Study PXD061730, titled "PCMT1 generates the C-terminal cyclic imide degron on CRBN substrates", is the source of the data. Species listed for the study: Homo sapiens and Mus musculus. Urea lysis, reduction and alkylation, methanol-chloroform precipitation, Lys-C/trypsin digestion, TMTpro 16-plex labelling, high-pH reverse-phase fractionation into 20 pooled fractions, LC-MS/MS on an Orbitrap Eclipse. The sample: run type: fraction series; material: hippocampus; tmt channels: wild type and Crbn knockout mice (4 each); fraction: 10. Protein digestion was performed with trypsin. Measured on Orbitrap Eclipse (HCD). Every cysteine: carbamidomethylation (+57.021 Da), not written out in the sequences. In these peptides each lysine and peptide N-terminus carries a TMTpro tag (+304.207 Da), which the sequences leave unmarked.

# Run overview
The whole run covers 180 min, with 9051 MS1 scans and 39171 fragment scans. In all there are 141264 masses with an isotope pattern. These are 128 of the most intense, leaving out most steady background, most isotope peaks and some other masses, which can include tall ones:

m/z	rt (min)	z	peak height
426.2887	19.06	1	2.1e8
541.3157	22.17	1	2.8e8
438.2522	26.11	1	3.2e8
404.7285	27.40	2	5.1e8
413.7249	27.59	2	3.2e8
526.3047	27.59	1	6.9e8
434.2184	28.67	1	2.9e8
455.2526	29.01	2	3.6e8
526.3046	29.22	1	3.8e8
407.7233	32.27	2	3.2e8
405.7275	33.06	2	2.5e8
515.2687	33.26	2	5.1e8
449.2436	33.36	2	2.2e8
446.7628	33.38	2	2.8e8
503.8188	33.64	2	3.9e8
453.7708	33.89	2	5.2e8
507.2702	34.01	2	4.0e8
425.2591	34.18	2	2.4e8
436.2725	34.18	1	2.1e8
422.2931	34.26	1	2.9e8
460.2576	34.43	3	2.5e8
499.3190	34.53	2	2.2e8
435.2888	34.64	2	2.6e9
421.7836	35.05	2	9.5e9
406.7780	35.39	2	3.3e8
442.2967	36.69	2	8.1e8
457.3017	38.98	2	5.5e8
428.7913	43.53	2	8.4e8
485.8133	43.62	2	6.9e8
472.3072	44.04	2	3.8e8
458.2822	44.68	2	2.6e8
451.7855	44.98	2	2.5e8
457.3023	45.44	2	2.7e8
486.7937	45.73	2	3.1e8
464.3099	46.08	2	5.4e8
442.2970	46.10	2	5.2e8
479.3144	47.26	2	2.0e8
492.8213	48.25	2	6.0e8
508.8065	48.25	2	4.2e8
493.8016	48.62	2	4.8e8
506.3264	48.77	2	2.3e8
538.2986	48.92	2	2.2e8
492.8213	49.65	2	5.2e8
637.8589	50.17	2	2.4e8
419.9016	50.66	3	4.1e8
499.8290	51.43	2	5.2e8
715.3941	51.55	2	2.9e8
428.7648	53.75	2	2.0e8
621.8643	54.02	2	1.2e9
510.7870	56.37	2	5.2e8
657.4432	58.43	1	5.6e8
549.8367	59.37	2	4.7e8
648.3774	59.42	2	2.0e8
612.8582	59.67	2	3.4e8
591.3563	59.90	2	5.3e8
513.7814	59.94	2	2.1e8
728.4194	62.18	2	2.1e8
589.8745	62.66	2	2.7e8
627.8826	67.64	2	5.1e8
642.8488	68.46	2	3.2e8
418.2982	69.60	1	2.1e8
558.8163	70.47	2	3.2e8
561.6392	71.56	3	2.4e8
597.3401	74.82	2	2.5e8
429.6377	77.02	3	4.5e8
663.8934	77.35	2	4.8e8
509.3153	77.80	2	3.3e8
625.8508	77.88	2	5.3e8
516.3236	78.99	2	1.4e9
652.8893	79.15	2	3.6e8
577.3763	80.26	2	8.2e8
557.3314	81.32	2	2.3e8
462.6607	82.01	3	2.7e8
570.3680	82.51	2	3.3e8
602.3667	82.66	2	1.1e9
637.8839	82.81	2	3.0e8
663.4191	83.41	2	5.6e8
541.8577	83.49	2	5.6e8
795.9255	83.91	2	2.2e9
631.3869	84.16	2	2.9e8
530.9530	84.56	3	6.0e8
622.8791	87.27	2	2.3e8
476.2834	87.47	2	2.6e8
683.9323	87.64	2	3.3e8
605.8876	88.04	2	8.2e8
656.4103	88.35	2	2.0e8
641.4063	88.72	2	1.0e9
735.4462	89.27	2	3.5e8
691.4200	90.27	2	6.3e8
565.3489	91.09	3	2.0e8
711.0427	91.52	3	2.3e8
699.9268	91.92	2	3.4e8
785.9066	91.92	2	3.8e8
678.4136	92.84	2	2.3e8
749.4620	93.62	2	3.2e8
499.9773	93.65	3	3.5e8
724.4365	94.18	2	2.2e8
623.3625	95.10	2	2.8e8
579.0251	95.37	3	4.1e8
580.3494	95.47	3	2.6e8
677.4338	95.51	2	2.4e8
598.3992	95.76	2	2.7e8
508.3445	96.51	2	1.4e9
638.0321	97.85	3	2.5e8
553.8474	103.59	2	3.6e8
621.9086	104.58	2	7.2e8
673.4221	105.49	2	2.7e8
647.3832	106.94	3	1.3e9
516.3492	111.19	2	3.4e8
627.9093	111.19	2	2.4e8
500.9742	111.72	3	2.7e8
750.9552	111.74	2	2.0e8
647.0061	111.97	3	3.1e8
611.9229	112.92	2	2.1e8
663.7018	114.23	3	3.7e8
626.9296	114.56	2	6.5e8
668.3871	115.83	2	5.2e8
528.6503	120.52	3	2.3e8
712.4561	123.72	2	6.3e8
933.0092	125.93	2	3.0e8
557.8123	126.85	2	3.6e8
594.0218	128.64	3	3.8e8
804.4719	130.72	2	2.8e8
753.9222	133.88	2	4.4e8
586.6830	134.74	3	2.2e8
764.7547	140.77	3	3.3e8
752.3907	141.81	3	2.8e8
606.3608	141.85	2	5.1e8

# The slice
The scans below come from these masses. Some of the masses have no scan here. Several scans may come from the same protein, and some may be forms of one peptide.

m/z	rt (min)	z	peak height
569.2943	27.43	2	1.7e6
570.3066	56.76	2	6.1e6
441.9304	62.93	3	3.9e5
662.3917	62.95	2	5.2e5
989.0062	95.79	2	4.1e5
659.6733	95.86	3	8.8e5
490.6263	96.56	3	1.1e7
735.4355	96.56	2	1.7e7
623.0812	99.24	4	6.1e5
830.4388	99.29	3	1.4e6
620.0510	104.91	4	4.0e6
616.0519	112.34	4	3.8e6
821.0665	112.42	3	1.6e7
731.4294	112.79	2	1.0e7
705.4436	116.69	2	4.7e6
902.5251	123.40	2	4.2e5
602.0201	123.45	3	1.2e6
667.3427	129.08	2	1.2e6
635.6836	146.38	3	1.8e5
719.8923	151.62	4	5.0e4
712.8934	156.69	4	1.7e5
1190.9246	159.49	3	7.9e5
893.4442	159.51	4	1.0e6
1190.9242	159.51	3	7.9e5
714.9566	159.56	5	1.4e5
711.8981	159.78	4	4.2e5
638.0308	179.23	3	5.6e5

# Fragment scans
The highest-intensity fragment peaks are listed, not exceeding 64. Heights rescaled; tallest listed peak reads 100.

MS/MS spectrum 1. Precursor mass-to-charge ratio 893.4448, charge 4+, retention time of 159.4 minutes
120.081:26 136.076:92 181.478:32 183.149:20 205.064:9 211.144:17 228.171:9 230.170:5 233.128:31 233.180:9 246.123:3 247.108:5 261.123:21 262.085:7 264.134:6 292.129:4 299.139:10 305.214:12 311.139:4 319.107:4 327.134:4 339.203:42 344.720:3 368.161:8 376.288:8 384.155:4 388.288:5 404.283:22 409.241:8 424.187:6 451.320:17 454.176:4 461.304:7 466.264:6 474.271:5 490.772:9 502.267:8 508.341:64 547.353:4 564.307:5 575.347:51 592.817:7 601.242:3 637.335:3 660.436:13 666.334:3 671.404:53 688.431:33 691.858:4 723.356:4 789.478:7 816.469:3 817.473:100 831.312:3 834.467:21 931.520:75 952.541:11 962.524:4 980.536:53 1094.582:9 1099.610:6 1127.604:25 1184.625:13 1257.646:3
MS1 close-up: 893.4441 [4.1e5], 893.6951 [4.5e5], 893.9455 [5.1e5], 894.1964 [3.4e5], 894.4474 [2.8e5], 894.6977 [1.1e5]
Best match: VGNIEYFGM(+15.99)GGYYGFPLQYYPYYGK
Estimated confidence: 0.99
Could also be: none
Assignments: y1 (451.320), y2 (508.341), y3 (671.404), y4 (834.467), y5 (931.520), y5++ (466.264), y6 (1094.582), y7 (1257.646), b1 (404.283), b2 (461.304), b3 (575.347), b4 (688.431), b5 (817.473), b6 (980.536), b7 (1127.604), b8 (1184.625), b6-H2O (962.524), a1 (376.288), a3 (547.353), a4 (660.436), a5 (789.478), a6 (952.541), a7 (1099.610), internal PL-CO (183.149), internal GM(+15.99) (205.064), internal PL (211.144), internal YP-CO (233.128), internal YP (261.123), internal GM(+15.99)G (262.085), internal QY-CO (264.134), internal QY (292.129), internal YY-CO (299.139), internal YF (311.139), internal GM(+15.99)GG (319.107), internal YY (327.134), internal PLQ (339.203), internal YFG (368.161), internal GYY (384.155), internal YYP (424.187), internal PLQY (502.267), imm. F (120.081), imm. Y (136.076), whole tag (305.214)

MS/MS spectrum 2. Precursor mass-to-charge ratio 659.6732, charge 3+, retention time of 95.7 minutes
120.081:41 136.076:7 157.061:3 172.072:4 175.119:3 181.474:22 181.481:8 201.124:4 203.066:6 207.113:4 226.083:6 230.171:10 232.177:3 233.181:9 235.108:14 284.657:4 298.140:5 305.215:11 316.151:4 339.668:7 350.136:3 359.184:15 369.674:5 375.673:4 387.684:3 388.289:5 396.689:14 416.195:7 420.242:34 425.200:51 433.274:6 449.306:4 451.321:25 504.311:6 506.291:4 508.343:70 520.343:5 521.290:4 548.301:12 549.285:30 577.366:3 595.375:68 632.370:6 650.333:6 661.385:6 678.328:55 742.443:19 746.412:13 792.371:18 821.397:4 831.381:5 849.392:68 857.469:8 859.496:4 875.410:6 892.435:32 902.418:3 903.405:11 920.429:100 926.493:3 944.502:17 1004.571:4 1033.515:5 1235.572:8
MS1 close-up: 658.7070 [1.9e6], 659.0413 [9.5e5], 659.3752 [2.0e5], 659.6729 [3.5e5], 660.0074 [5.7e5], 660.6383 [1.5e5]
Best match: DEENGAISDFSGK
Estimated confidence: 0.99
Could also be: none
Assignments: y1 (451.321), y2 (508.343), y3 (595.375), y4 (742.443), y5 (857.469), y6 (944.502), b1 (420.242), b2 (549.285), b3 (678.328), b4 (792.371), b5 (849.392), b6 (920.429), b7 (1033.515), b9 (1235.572), y3-H2O (577.366), y6-H2O (926.493), b5-H2O (831.381), b6-H2O (902.418), b6-NH3 (903.405), a2 (521.290), a3 (650.333), a5 (821.397), a6 (892.435), internal NG (172.072), internal IS (201.124), internal SD (203.066), internal FS-CO (207.113), internal FS (235.108), internal ISD-H2O (298.140), internal ISD (316.151), internal SDF (350.136), imm. F (120.081), whole tag (305.215)

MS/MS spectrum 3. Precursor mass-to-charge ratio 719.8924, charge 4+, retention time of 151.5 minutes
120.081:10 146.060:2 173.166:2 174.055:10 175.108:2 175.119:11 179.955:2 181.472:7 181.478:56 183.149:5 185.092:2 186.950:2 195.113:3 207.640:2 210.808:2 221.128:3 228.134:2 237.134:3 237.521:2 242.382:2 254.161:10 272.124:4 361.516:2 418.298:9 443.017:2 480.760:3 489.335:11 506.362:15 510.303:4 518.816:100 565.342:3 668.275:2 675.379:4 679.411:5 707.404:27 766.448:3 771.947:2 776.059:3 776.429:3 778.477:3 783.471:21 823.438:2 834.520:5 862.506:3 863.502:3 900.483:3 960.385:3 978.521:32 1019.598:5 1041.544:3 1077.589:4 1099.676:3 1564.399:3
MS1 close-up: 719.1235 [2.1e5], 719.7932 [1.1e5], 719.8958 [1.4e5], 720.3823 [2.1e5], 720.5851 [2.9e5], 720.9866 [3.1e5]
Best match: LAW(+31.99)VGDVFTTTPTDPRPLTSPLR
Estimated confidence: 0.90
Could also be: none
Assignments: y1 (175.119), y7 (783.471), y9++ (518.816), y12++ (675.379), y14++ (776.429), y16++ (900.483), b1 (418.298), b2 (489.335), b3 (707.404), b5 (863.502), b6 (978.521), b7 (1077.589), y4-NH3++ (228.134), y7-NH3 (766.448), y9-NH3 (1019.598), y9-NH3++ (510.303), a3 (679.411), internal SP (185.092), internal PR (254.161), internal VGD (272.124), internal PRPLT (565.342), imm. F (120.081)

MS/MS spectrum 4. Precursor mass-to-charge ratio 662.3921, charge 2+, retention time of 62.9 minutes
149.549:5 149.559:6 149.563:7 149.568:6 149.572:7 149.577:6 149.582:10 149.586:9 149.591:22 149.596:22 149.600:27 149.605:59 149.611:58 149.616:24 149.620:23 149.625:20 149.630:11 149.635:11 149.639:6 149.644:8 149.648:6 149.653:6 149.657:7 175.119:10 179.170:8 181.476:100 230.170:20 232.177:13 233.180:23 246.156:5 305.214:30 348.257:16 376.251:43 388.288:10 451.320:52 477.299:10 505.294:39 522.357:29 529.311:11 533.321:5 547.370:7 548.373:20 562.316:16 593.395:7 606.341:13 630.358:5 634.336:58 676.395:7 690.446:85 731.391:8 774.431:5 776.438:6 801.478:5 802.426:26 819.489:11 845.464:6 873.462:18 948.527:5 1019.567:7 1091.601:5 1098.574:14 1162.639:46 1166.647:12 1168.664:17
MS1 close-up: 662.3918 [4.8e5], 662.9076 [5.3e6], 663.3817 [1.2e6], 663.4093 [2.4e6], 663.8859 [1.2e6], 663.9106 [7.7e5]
Best match: AEEPAAK
Estimated confidence: 0.99
Could also be: none
Assignments: y1 (451.320), y2 (522.357), y3 (593.395), y4 (690.446), y5 (819.489), y6 (948.527), b1 (376.251), b2 (505.294), b3 (634.336), b4 (731.391), b5 (802.426), b6 (873.462), y5-H2O (801.478), a1 (348.257), a2 (477.299), a3 (606.341), a5 (774.431), a6 (845.464), whole tag (305.214)

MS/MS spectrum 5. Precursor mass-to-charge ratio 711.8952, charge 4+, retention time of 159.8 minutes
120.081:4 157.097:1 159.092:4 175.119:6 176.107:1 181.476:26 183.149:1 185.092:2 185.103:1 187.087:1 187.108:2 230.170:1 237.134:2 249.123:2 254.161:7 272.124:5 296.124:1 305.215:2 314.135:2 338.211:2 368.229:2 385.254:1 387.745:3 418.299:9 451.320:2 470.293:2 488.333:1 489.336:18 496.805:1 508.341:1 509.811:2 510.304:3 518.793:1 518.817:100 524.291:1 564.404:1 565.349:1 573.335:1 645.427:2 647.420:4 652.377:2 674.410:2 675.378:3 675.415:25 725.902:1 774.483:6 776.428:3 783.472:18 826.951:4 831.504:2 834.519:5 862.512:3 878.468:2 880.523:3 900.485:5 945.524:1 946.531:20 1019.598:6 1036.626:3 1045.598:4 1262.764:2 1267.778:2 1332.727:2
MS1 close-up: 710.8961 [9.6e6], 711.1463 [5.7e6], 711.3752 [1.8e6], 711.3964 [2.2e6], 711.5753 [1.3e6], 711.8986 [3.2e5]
Compared with scan 3, this peptide measures about 31.99 Da lighter. Recurring here: scan 3's b1, b2, y1, y7, y9++, y12++, y14++ and y16++. Shifted by that mass: scan 3's b3 to 675.415, b5 to 831.504, b6 to 946.531, b7 to 1045.598.
Best match: LAWVGDVFTTTPTDPRPLTSPLR
Estimated confidence: 0.99
Could also be: none
Assignments: y1 (175.119), y3 (385.254), y5 (573.335), y7 (783.472), y8++ (470.293), y9 (1036.626), y9++ (518.817), y12++ (675.378), y13++ (725.902), y14++ (776.428), y15++ (826.951), y16++ (900.485), b1 (418.299), b2 (489.336), b3 (675.415), b4 (774.483), b5 (831.504), b6 (946.531), b7 (1045.598), y3-NH3 (368.229), y9-NH3 (1019.598), y9-H2O++ (509.811), y9-NH3++ (510.304), y12-NH3 (1332.727), a3 (647.420), internal VG (157.097), internal SP (185.092), internal FT (249.123), internal PR (254.161), internal VGD (272.124), internal PTD-H2O (296.124), internal PTD (314.135), internal PRPLT (565.349), internal PRPLTS (652.377), imm. F (120.081), imm. W (159.092), whole tag (305.215)

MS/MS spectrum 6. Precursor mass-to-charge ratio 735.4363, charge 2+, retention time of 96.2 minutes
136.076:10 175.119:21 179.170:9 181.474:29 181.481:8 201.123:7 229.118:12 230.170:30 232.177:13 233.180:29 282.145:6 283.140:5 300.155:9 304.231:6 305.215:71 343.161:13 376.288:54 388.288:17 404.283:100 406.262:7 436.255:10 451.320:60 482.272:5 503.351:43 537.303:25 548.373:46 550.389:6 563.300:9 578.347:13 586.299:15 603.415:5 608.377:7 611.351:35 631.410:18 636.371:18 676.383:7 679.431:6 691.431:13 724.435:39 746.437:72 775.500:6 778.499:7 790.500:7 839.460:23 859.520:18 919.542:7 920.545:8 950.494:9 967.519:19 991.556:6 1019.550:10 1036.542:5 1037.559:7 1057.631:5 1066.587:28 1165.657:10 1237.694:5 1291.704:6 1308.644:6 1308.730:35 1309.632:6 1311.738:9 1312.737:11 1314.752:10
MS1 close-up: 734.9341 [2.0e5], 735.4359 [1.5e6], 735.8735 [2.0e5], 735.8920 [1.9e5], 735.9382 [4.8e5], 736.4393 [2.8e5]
Best match: VVQDLCK
Estimated confidence: 0.99
Could also be: none
Assignments: y1 (451.320), y2 (611.351), y3 (724.435), y4 (839.460), y5 (967.519), y6 (1066.587), b1 (404.283), b2 (503.351), b3 (631.410), b4 (746.437), b5 (859.520), b6 (1019.550), y5-NH3 (950.494), a1 (376.288), a3 (603.415), a6 (991.556), internal DL-CO (201.123), internal DL (229.118), internal VQD (343.161), whole tag (305.215)

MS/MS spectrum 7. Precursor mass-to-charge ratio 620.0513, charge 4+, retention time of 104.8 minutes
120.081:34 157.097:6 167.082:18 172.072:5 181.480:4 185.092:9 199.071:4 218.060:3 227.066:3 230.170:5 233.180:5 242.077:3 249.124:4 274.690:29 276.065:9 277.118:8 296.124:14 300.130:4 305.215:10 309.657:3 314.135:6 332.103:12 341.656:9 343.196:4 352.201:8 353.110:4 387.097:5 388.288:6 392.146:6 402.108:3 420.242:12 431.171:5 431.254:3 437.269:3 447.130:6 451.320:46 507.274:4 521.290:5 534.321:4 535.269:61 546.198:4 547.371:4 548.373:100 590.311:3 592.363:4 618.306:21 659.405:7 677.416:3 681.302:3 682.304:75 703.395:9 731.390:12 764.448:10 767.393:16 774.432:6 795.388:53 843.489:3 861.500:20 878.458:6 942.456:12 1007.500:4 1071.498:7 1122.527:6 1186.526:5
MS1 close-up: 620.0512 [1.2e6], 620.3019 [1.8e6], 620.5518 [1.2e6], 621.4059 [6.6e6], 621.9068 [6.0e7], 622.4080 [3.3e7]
Best match: DDM(+15.99)IFEDCGNVPSEPK
Estimated confidence: 0.99
Could also be: none
Assignments: y1 (451.320), y2 (548.373), y2++ (274.690), y3 (677.416), y4 (764.448), y5 (861.500), y5++ (431.254), b1 (420.242), b2 (535.269), b3 (682.304), b4 (795.388), b5 (942.456), b6 (1071.498), b7 (1186.526), y3-H2O (659.405), y5-H2O (843.489), b3-CH4SO (618.306), b4-CH4SO (731.390), b5-CH4SO (878.458), b6-CH4SO (1007.500), b7-CH4SO (1122.527), a2 (507.274), a4 (767.393), internal PS-CO (157.097), internal PS-H2O (167.082), internal GN (172.072), internal PS (185.092), internal CG (218.060), internal FE-CO (249.124), internal DC (276.065), internal FE (277.118), internal PSE-H2O (296.124), internal PSE (314.135), internal CGN (332.103), internal FED (392.146), internal CGNV (431.171), internal DCGN (447.130), imm. F (120.081), whole tag (305.215)

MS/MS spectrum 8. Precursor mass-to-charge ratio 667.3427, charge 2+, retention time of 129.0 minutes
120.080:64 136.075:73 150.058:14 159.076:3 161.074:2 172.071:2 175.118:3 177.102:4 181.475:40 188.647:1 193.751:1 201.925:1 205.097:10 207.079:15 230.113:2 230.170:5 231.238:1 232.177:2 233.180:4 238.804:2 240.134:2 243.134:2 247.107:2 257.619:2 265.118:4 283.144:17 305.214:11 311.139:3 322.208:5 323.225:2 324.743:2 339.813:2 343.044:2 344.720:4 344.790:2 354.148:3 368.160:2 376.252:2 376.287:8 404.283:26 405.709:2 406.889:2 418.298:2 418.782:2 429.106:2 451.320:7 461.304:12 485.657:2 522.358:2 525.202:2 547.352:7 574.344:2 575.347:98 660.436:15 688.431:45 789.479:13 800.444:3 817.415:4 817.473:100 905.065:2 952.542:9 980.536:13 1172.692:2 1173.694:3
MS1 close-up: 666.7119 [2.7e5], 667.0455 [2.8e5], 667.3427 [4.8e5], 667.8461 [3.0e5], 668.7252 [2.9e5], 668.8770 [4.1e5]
Compared with scan 1, this peptide measures about 2237.08 Da lighter. Shared peaks include that scan's b1, b2, b3, b4, b5 and b6.
Best match: VGNIEYFGM
Estimated confidence: 0.99
Could also be: none
Assignments: y1 (150.058), y2 (207.079), y3 (354.148), b1 (404.283), b2 (461.304), b3 (575.347), b4 (688.431), b5 (817.473), b6 (980.536), b5-NH3 (800.444), a1 (376.287), a3 (547.352), a4 (660.436), a5 (789.479), a6 (952.542), internal GN (172.071), internal FG-CO (177.102), internal FG (205.097), internal IE (243.134), internal YF-CO (283.144), internal YF (311.139), internal YFG (368.160), imm. F (120.080), imm. Y (136.075), whole tag (305.214)

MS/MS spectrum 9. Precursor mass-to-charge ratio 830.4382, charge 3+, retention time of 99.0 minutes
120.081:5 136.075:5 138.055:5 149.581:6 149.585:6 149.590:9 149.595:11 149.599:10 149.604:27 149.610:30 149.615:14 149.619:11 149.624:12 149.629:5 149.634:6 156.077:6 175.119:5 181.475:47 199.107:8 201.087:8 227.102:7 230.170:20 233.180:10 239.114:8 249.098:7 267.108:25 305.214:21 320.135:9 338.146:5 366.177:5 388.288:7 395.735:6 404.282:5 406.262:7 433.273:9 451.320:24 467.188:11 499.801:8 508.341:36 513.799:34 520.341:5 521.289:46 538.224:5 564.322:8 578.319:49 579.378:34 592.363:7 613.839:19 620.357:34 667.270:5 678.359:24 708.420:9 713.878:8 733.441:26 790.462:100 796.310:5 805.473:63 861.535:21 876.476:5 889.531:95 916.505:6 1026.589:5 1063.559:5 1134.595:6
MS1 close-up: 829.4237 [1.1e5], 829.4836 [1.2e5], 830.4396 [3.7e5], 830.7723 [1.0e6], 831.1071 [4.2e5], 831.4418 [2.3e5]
Best match: TDVLGVHEAEAEEPEAGK
Estimated confidence: 0.99
Could also be: none
Assignments: y1 (451.320), y2 (508.341), y3 (579.378), y4 (708.420), y5 (805.473), y7 (1063.559), y8 (1134.595), b1 (406.262), b2 (521.289), b3 (620.357), b4 (733.441), b5 (790.462), b6 (889.531), b7 (1026.589), b7++ (513.799), b8++ (578.319), b9++ (613.839), b10++ (678.359), b11++ (713.878), y6-H2O (916.505), a3 (592.363), a6 (861.535), internal EP-CO (199.107), internal EA (201.087), internal EP (227.102), internal HE-CO (239.114), internal HE-H2O (249.098), internal HE (267.108), internal HEA-H2O (320.135), internal HEA (338.146), internal VHE (366.177), internal HEAE (467.188), whole tag (305.214)

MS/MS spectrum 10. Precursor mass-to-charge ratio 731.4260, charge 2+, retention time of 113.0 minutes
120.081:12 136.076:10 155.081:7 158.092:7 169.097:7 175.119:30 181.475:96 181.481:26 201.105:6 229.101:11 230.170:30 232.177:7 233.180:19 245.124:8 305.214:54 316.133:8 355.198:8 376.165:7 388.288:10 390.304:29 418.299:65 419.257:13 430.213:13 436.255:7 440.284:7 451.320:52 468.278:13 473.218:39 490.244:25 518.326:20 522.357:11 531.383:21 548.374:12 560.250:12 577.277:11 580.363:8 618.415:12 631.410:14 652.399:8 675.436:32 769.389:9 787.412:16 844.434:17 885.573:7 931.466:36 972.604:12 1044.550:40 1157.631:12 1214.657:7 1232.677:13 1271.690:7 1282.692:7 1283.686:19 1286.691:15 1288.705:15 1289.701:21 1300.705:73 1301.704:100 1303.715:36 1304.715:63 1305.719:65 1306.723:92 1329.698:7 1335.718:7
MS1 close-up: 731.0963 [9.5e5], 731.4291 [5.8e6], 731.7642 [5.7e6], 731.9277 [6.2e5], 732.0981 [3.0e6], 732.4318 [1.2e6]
Best match: LISGPLSPMSR
Estimated confidence: 0.99
Could also be: none
Assignments: y1 (175.119), y4 (490.244), y5 (577.277), y7 (787.412), y8 (844.434), y9 (931.466), y10 (1044.550), b1 (418.299), b2 (531.383), b3 (618.415), b4 (675.436), b6 (885.573), b7 (972.604), y1-NH3 (158.092), y2-NH3 (245.124), y3-NH3 (376.165), y4-NH3 (473.218), y5-NH3 (560.250), a1 (390.304), internal SPM (316.133), internal ISGP (355.198), whole tag (305.214)

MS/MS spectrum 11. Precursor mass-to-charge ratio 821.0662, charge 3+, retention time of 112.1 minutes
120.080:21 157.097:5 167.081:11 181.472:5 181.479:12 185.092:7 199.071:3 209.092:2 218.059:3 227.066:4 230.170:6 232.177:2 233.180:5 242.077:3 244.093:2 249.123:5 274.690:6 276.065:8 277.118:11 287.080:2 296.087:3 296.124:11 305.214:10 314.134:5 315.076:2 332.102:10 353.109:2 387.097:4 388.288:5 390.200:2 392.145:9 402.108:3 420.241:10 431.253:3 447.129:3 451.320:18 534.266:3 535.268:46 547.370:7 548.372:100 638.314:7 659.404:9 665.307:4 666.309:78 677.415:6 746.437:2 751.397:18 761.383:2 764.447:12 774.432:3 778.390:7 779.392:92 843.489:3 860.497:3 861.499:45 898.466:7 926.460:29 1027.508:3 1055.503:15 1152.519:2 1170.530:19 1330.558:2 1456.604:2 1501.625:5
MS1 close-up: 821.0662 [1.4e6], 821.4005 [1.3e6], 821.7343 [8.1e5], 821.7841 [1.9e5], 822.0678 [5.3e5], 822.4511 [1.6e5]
Relative to scan 7, this peptide measures about 16.00 Da lighter. The peaks in common include scan 7's b2, y1, y2, y2++, y3, y4, y5 and y5++. Moved by the same mass: that scan's b3 to 666.309, b4 to 779.392, b5 to 926.460, b6 to 1055.503, b7 to 1170.530.
Best match: DDMIFEDCGNVPSEPK
Estimated confidence: 0.99
Could also be: none
Assignments: y1 (451.320), y2 (548.372), y2++ (274.690), y3 (677.415), y4 (764.447), y5 (861.499), y5++ (431.253), b1 (420.241), b2 (535.268), b3 (666.309), b4 (779.392), b5 (926.460), b6 (1055.503), b7 (1170.530), b8 (1330.558), b10 (1501.625), y3-H2O (659.404), y4-H2O (746.437), y5-H2O (843.489), b4-H2O (761.383), b7-H2O (1152.519), a3 (638.314), a4 (751.397), a5 (898.466), a6 (1027.508), internal PS-CO (157.097), internal PS-H2O (167.081), internal PS (185.092), internal CG (218.059), internal FE-CO (249.123), internal DC (276.065), internal FE (277.118), internal PSE-H2O (296.124), internal PSE (314.134), internal CGN (332.102), internal IFE (390.200), internal FED (392.145), internal DCGN (447.129), imm. F (120.080), whole tag (305.214)

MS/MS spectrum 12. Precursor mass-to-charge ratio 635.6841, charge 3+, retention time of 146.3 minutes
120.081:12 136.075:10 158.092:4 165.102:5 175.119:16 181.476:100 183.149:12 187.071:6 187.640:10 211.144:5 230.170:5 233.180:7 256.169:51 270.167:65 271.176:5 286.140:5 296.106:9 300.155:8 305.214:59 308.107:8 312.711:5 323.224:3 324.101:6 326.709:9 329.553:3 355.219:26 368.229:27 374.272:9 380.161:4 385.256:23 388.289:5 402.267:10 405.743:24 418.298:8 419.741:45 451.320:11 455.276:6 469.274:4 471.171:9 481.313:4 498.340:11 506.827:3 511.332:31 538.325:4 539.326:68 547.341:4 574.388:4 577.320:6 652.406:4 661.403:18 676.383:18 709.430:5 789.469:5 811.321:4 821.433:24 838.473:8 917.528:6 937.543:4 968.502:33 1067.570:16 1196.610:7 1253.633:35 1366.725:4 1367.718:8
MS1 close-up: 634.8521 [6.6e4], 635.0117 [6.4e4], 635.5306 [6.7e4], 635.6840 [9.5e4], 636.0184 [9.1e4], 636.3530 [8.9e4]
Best match: PHIGEVFCYLPLR
Estimated confidence: 0.99
Could also be: none
Assignments: y1 (175.119), y3 (385.256), y4 (498.340), y5 (661.403), y6 (821.433), y7 (968.502), y8 (1067.570), y9 (1196.610), y10 (1253.633), y11 (1366.725), b1 (402.267), b2 (539.326), b2++ (270.167), b3 (652.406), b3++ (326.709), b4 (709.430), b4++ (355.219), b5 (838.473), b5++ (419.741), b6 (937.543), b6++ (469.274), y1-NH3 (158.092), y2-NH3 (271.176), y3-NH3 (368.229), y4-NH3 (481.313), a1 (374.272), a2 (511.332), internal LP-CO (183.149), internal GE (187.071), internal LP (211.144), internal GEV (286.140), internal CY-CO (296.106), internal IGE (300.155), internal FC (308.107), internal CY (324.101), internal FCY (471.171), imm. F (120.081), imm. Y (136.075), whole tag (305.214)

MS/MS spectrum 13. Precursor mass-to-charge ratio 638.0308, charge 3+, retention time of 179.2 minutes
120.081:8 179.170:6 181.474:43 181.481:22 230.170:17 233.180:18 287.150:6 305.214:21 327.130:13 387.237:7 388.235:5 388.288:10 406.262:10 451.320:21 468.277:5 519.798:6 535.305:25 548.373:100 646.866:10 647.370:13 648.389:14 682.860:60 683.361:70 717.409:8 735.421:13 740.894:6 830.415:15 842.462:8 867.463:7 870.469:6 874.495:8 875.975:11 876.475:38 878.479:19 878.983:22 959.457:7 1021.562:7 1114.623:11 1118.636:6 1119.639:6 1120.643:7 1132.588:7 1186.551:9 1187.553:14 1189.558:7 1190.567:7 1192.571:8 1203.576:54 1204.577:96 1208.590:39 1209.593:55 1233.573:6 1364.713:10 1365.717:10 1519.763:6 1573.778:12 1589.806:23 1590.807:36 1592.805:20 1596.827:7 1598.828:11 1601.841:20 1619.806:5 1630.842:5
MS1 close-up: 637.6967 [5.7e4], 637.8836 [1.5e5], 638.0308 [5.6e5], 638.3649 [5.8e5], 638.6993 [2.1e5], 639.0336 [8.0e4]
Best match: TEISFRPNDPK
Estimated confidence: 0.99
Could also be: none
Assignments: y1 (451.320), y2 (548.373), y5 (874.495), b1 (406.262), b2 (535.305), b3 (648.389), b4 (735.421), b6++ (519.798), b9 (1364.713), b9++ (682.860), b4-H2O (717.409), b6-NH3 (1021.562), internal PND (327.130), imm. F (120.081), whole tag (305.214), b9++ isotope (683.361), b9 isotope (1365.717)

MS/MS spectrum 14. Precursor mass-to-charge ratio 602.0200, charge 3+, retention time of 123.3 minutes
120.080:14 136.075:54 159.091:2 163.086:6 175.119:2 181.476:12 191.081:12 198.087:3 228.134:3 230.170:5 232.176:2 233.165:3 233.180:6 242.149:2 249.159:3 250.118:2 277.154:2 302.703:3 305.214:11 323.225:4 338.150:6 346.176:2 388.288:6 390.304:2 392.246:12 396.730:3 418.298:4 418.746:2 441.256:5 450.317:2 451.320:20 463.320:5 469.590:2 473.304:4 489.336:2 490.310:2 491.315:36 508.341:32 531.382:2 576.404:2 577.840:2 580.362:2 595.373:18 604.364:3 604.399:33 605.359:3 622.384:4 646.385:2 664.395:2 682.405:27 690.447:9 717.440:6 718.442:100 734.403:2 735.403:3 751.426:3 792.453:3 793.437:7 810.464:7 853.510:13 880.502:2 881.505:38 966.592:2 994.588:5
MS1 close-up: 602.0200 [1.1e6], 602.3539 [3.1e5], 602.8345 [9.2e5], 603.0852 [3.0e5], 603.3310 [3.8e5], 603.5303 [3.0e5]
Best match: SVLNYLQSSGK
Estimated confidence: 0.99
Could also be: none
Assignments: y1 (451.320), y2 (508.341), y3 (595.373), y4 (682.405), y5 (810.464), b1 (392.246), b2 (491.315), b3 (604.399), b4 (718.442), b5 (881.505), b6 (994.588), y4-H2O (664.395), y5-H2O (792.453), y5-NH3 (793.437), y5-H2O++ (396.730), b2-H2O (473.304), a2 (463.320), a3 (576.404), a4 (690.447), a5 (853.510), a6 (966.592), internal LN (228.134), internal LQ (242.149), internal YL-CO (249.159), internal YL (277.154), imm. Y (136.075), whole tag (305.214)

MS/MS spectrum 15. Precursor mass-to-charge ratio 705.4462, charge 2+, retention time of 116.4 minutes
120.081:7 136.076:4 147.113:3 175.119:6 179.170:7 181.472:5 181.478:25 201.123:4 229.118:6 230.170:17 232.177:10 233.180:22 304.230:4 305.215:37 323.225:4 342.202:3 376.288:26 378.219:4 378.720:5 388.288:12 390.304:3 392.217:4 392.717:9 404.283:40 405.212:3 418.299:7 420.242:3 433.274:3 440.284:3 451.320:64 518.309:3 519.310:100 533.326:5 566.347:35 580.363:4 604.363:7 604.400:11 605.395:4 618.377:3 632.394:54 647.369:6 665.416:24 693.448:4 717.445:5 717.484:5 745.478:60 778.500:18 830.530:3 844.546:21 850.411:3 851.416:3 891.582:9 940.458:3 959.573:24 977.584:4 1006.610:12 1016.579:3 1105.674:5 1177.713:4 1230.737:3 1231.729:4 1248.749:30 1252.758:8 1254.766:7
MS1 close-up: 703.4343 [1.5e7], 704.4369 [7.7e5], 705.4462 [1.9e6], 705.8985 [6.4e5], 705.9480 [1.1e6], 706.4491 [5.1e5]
Best match: VDILVDK
Estimated confidence: 0.99
Could also be: none
Assignments: y1 (451.320), y2 (566.347), y3 (665.416), y4 (778.500), y5 (891.582), y6 (1006.610), b1 (404.283), b2 (519.310), b3 (632.394), b4 (745.478), b5 (844.546), b6 (959.573), a1 (376.288), a3 (604.400), a4 (717.484), internal DI-CO (201.123), internal DI (229.118), internal DIL (342.202), whole tag (305.215)

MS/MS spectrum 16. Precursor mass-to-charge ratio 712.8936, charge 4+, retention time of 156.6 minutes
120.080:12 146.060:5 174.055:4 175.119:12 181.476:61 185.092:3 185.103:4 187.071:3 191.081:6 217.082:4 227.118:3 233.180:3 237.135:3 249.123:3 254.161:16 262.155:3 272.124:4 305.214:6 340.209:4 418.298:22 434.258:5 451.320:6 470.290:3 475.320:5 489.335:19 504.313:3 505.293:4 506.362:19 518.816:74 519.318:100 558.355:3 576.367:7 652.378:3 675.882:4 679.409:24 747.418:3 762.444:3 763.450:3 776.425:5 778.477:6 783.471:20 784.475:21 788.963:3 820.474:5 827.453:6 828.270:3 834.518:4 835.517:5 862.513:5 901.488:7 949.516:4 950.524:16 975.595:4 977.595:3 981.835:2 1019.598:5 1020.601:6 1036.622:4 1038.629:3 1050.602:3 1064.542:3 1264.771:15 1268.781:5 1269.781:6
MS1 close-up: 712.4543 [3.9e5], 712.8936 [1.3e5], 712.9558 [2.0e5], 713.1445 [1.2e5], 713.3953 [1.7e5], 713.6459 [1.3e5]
Best match: LAW(+3.99)VGDVFTTTPTDPRPLTSPLR
Estimated confidence: 0.40
Could also be: something unlisted, probability 0.60
Assignments: y1 (175.119), y7 (783.471), y8++ (470.290), y9 (1036.622), y9++ (518.816), y14++ (776.425), b1 (418.298), b2 (489.335), b3 (679.409), b4 (778.477), b6 (950.524), y9-NH3 (1019.598), internal VGD (272.124), internal PRPLTS (652.378), imm. F (120.080), whole tag (305.214), y9-NH3 isotope (1020.601)

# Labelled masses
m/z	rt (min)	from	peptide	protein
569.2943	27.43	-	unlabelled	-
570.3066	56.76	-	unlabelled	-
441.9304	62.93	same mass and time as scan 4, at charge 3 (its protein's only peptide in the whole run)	AEEPAAK	Trmt6 (rests on one peptide)
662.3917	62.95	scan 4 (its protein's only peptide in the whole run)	AEEPAAK	Trmt6 (rests on one peptide)
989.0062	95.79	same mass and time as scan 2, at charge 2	DEENGAISDFSGK	Sacs
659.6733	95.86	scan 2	DEENGAISDFSGK	Sacs
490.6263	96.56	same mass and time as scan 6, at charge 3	VVQDLCK	Etfa
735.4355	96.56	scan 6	VVQDLCK	Etfa
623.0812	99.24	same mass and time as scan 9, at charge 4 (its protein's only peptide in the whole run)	TDVLGVHEAEAEEPEAGK	Ksr1 (rests on one peptide)
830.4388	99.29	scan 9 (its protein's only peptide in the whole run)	TDVLGVHEAEAEEPEAGK	Ksr1 (rests on one peptide)
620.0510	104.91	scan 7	DDM(+15.99)IFEDCGNVPSEPK	Atp1b1
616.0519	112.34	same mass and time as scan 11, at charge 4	DDMIFEDCGNVPSEPK	Atp1b1
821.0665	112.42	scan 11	DDMIFEDCGNVPSEPK	Atp1b1
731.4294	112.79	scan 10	LISGPLSPMSR	Prrc2a
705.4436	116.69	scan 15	VDILVDK	Epb41l1
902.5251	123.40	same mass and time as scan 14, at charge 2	SVLNYLQSSGK	Sacs
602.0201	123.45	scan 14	SVLNYLQSSGK	Sacs
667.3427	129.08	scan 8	VGNIEYFGM	Atp1b1
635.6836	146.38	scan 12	PHIGEVFCYLPLR	Sacs
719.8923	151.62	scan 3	LAW(+31.99)VGDVFTTTPTDPRPLTSPLR	Prrc2a
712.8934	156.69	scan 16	LAW(+3.99)VGDVFTTTPTDPRPLTSPLR (only a guess)	Prrc2a, if the peptide is right
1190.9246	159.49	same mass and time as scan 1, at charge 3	VGNIEYFGM(+15.99)GGYYGFPLQYYPYYGK	Atp1b1
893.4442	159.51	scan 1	VGNIEYFGM(+15.99)GGYYGFPLQYYPYYGK	Atp1b1
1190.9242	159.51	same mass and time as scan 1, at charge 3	VGNIEYFGM(+15.99)GGYYGFPLQYYPYYGK	Atp1b1
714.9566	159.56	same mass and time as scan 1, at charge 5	VGNIEYFGM(+15.99)GGYYGFPLQYYPYYGK	Atp1b1
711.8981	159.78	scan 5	LAWVGDVFTTTPTDPRPLTSPLR	Prrc2a
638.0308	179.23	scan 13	TEISFRPNDPK	Atp1b1

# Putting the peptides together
- Scans 1, 7, 8, 11 and 13: 4 peptides of Sodium/potassium-transporting ATPase subunit beta-1 (Atp1b1, P14094). These scans cover residues 86-96, 119-134 and 225-249 of its 304 residues.
- Scans 2, 12 and 14: 3 peptides of Sacsin (Sacs, Q9JLC8). These scans cover residues 430-442, 588-598 and 1867-1879 of its 4582 residues.
- Scans 3, 5 and 10: 2 peptides of Protein PRRC2A (Prrc2a, Q7TSC1). These scans cover residues 789-811 and 1211-1221 of its 2158 residues. Scan 16 may belong here too.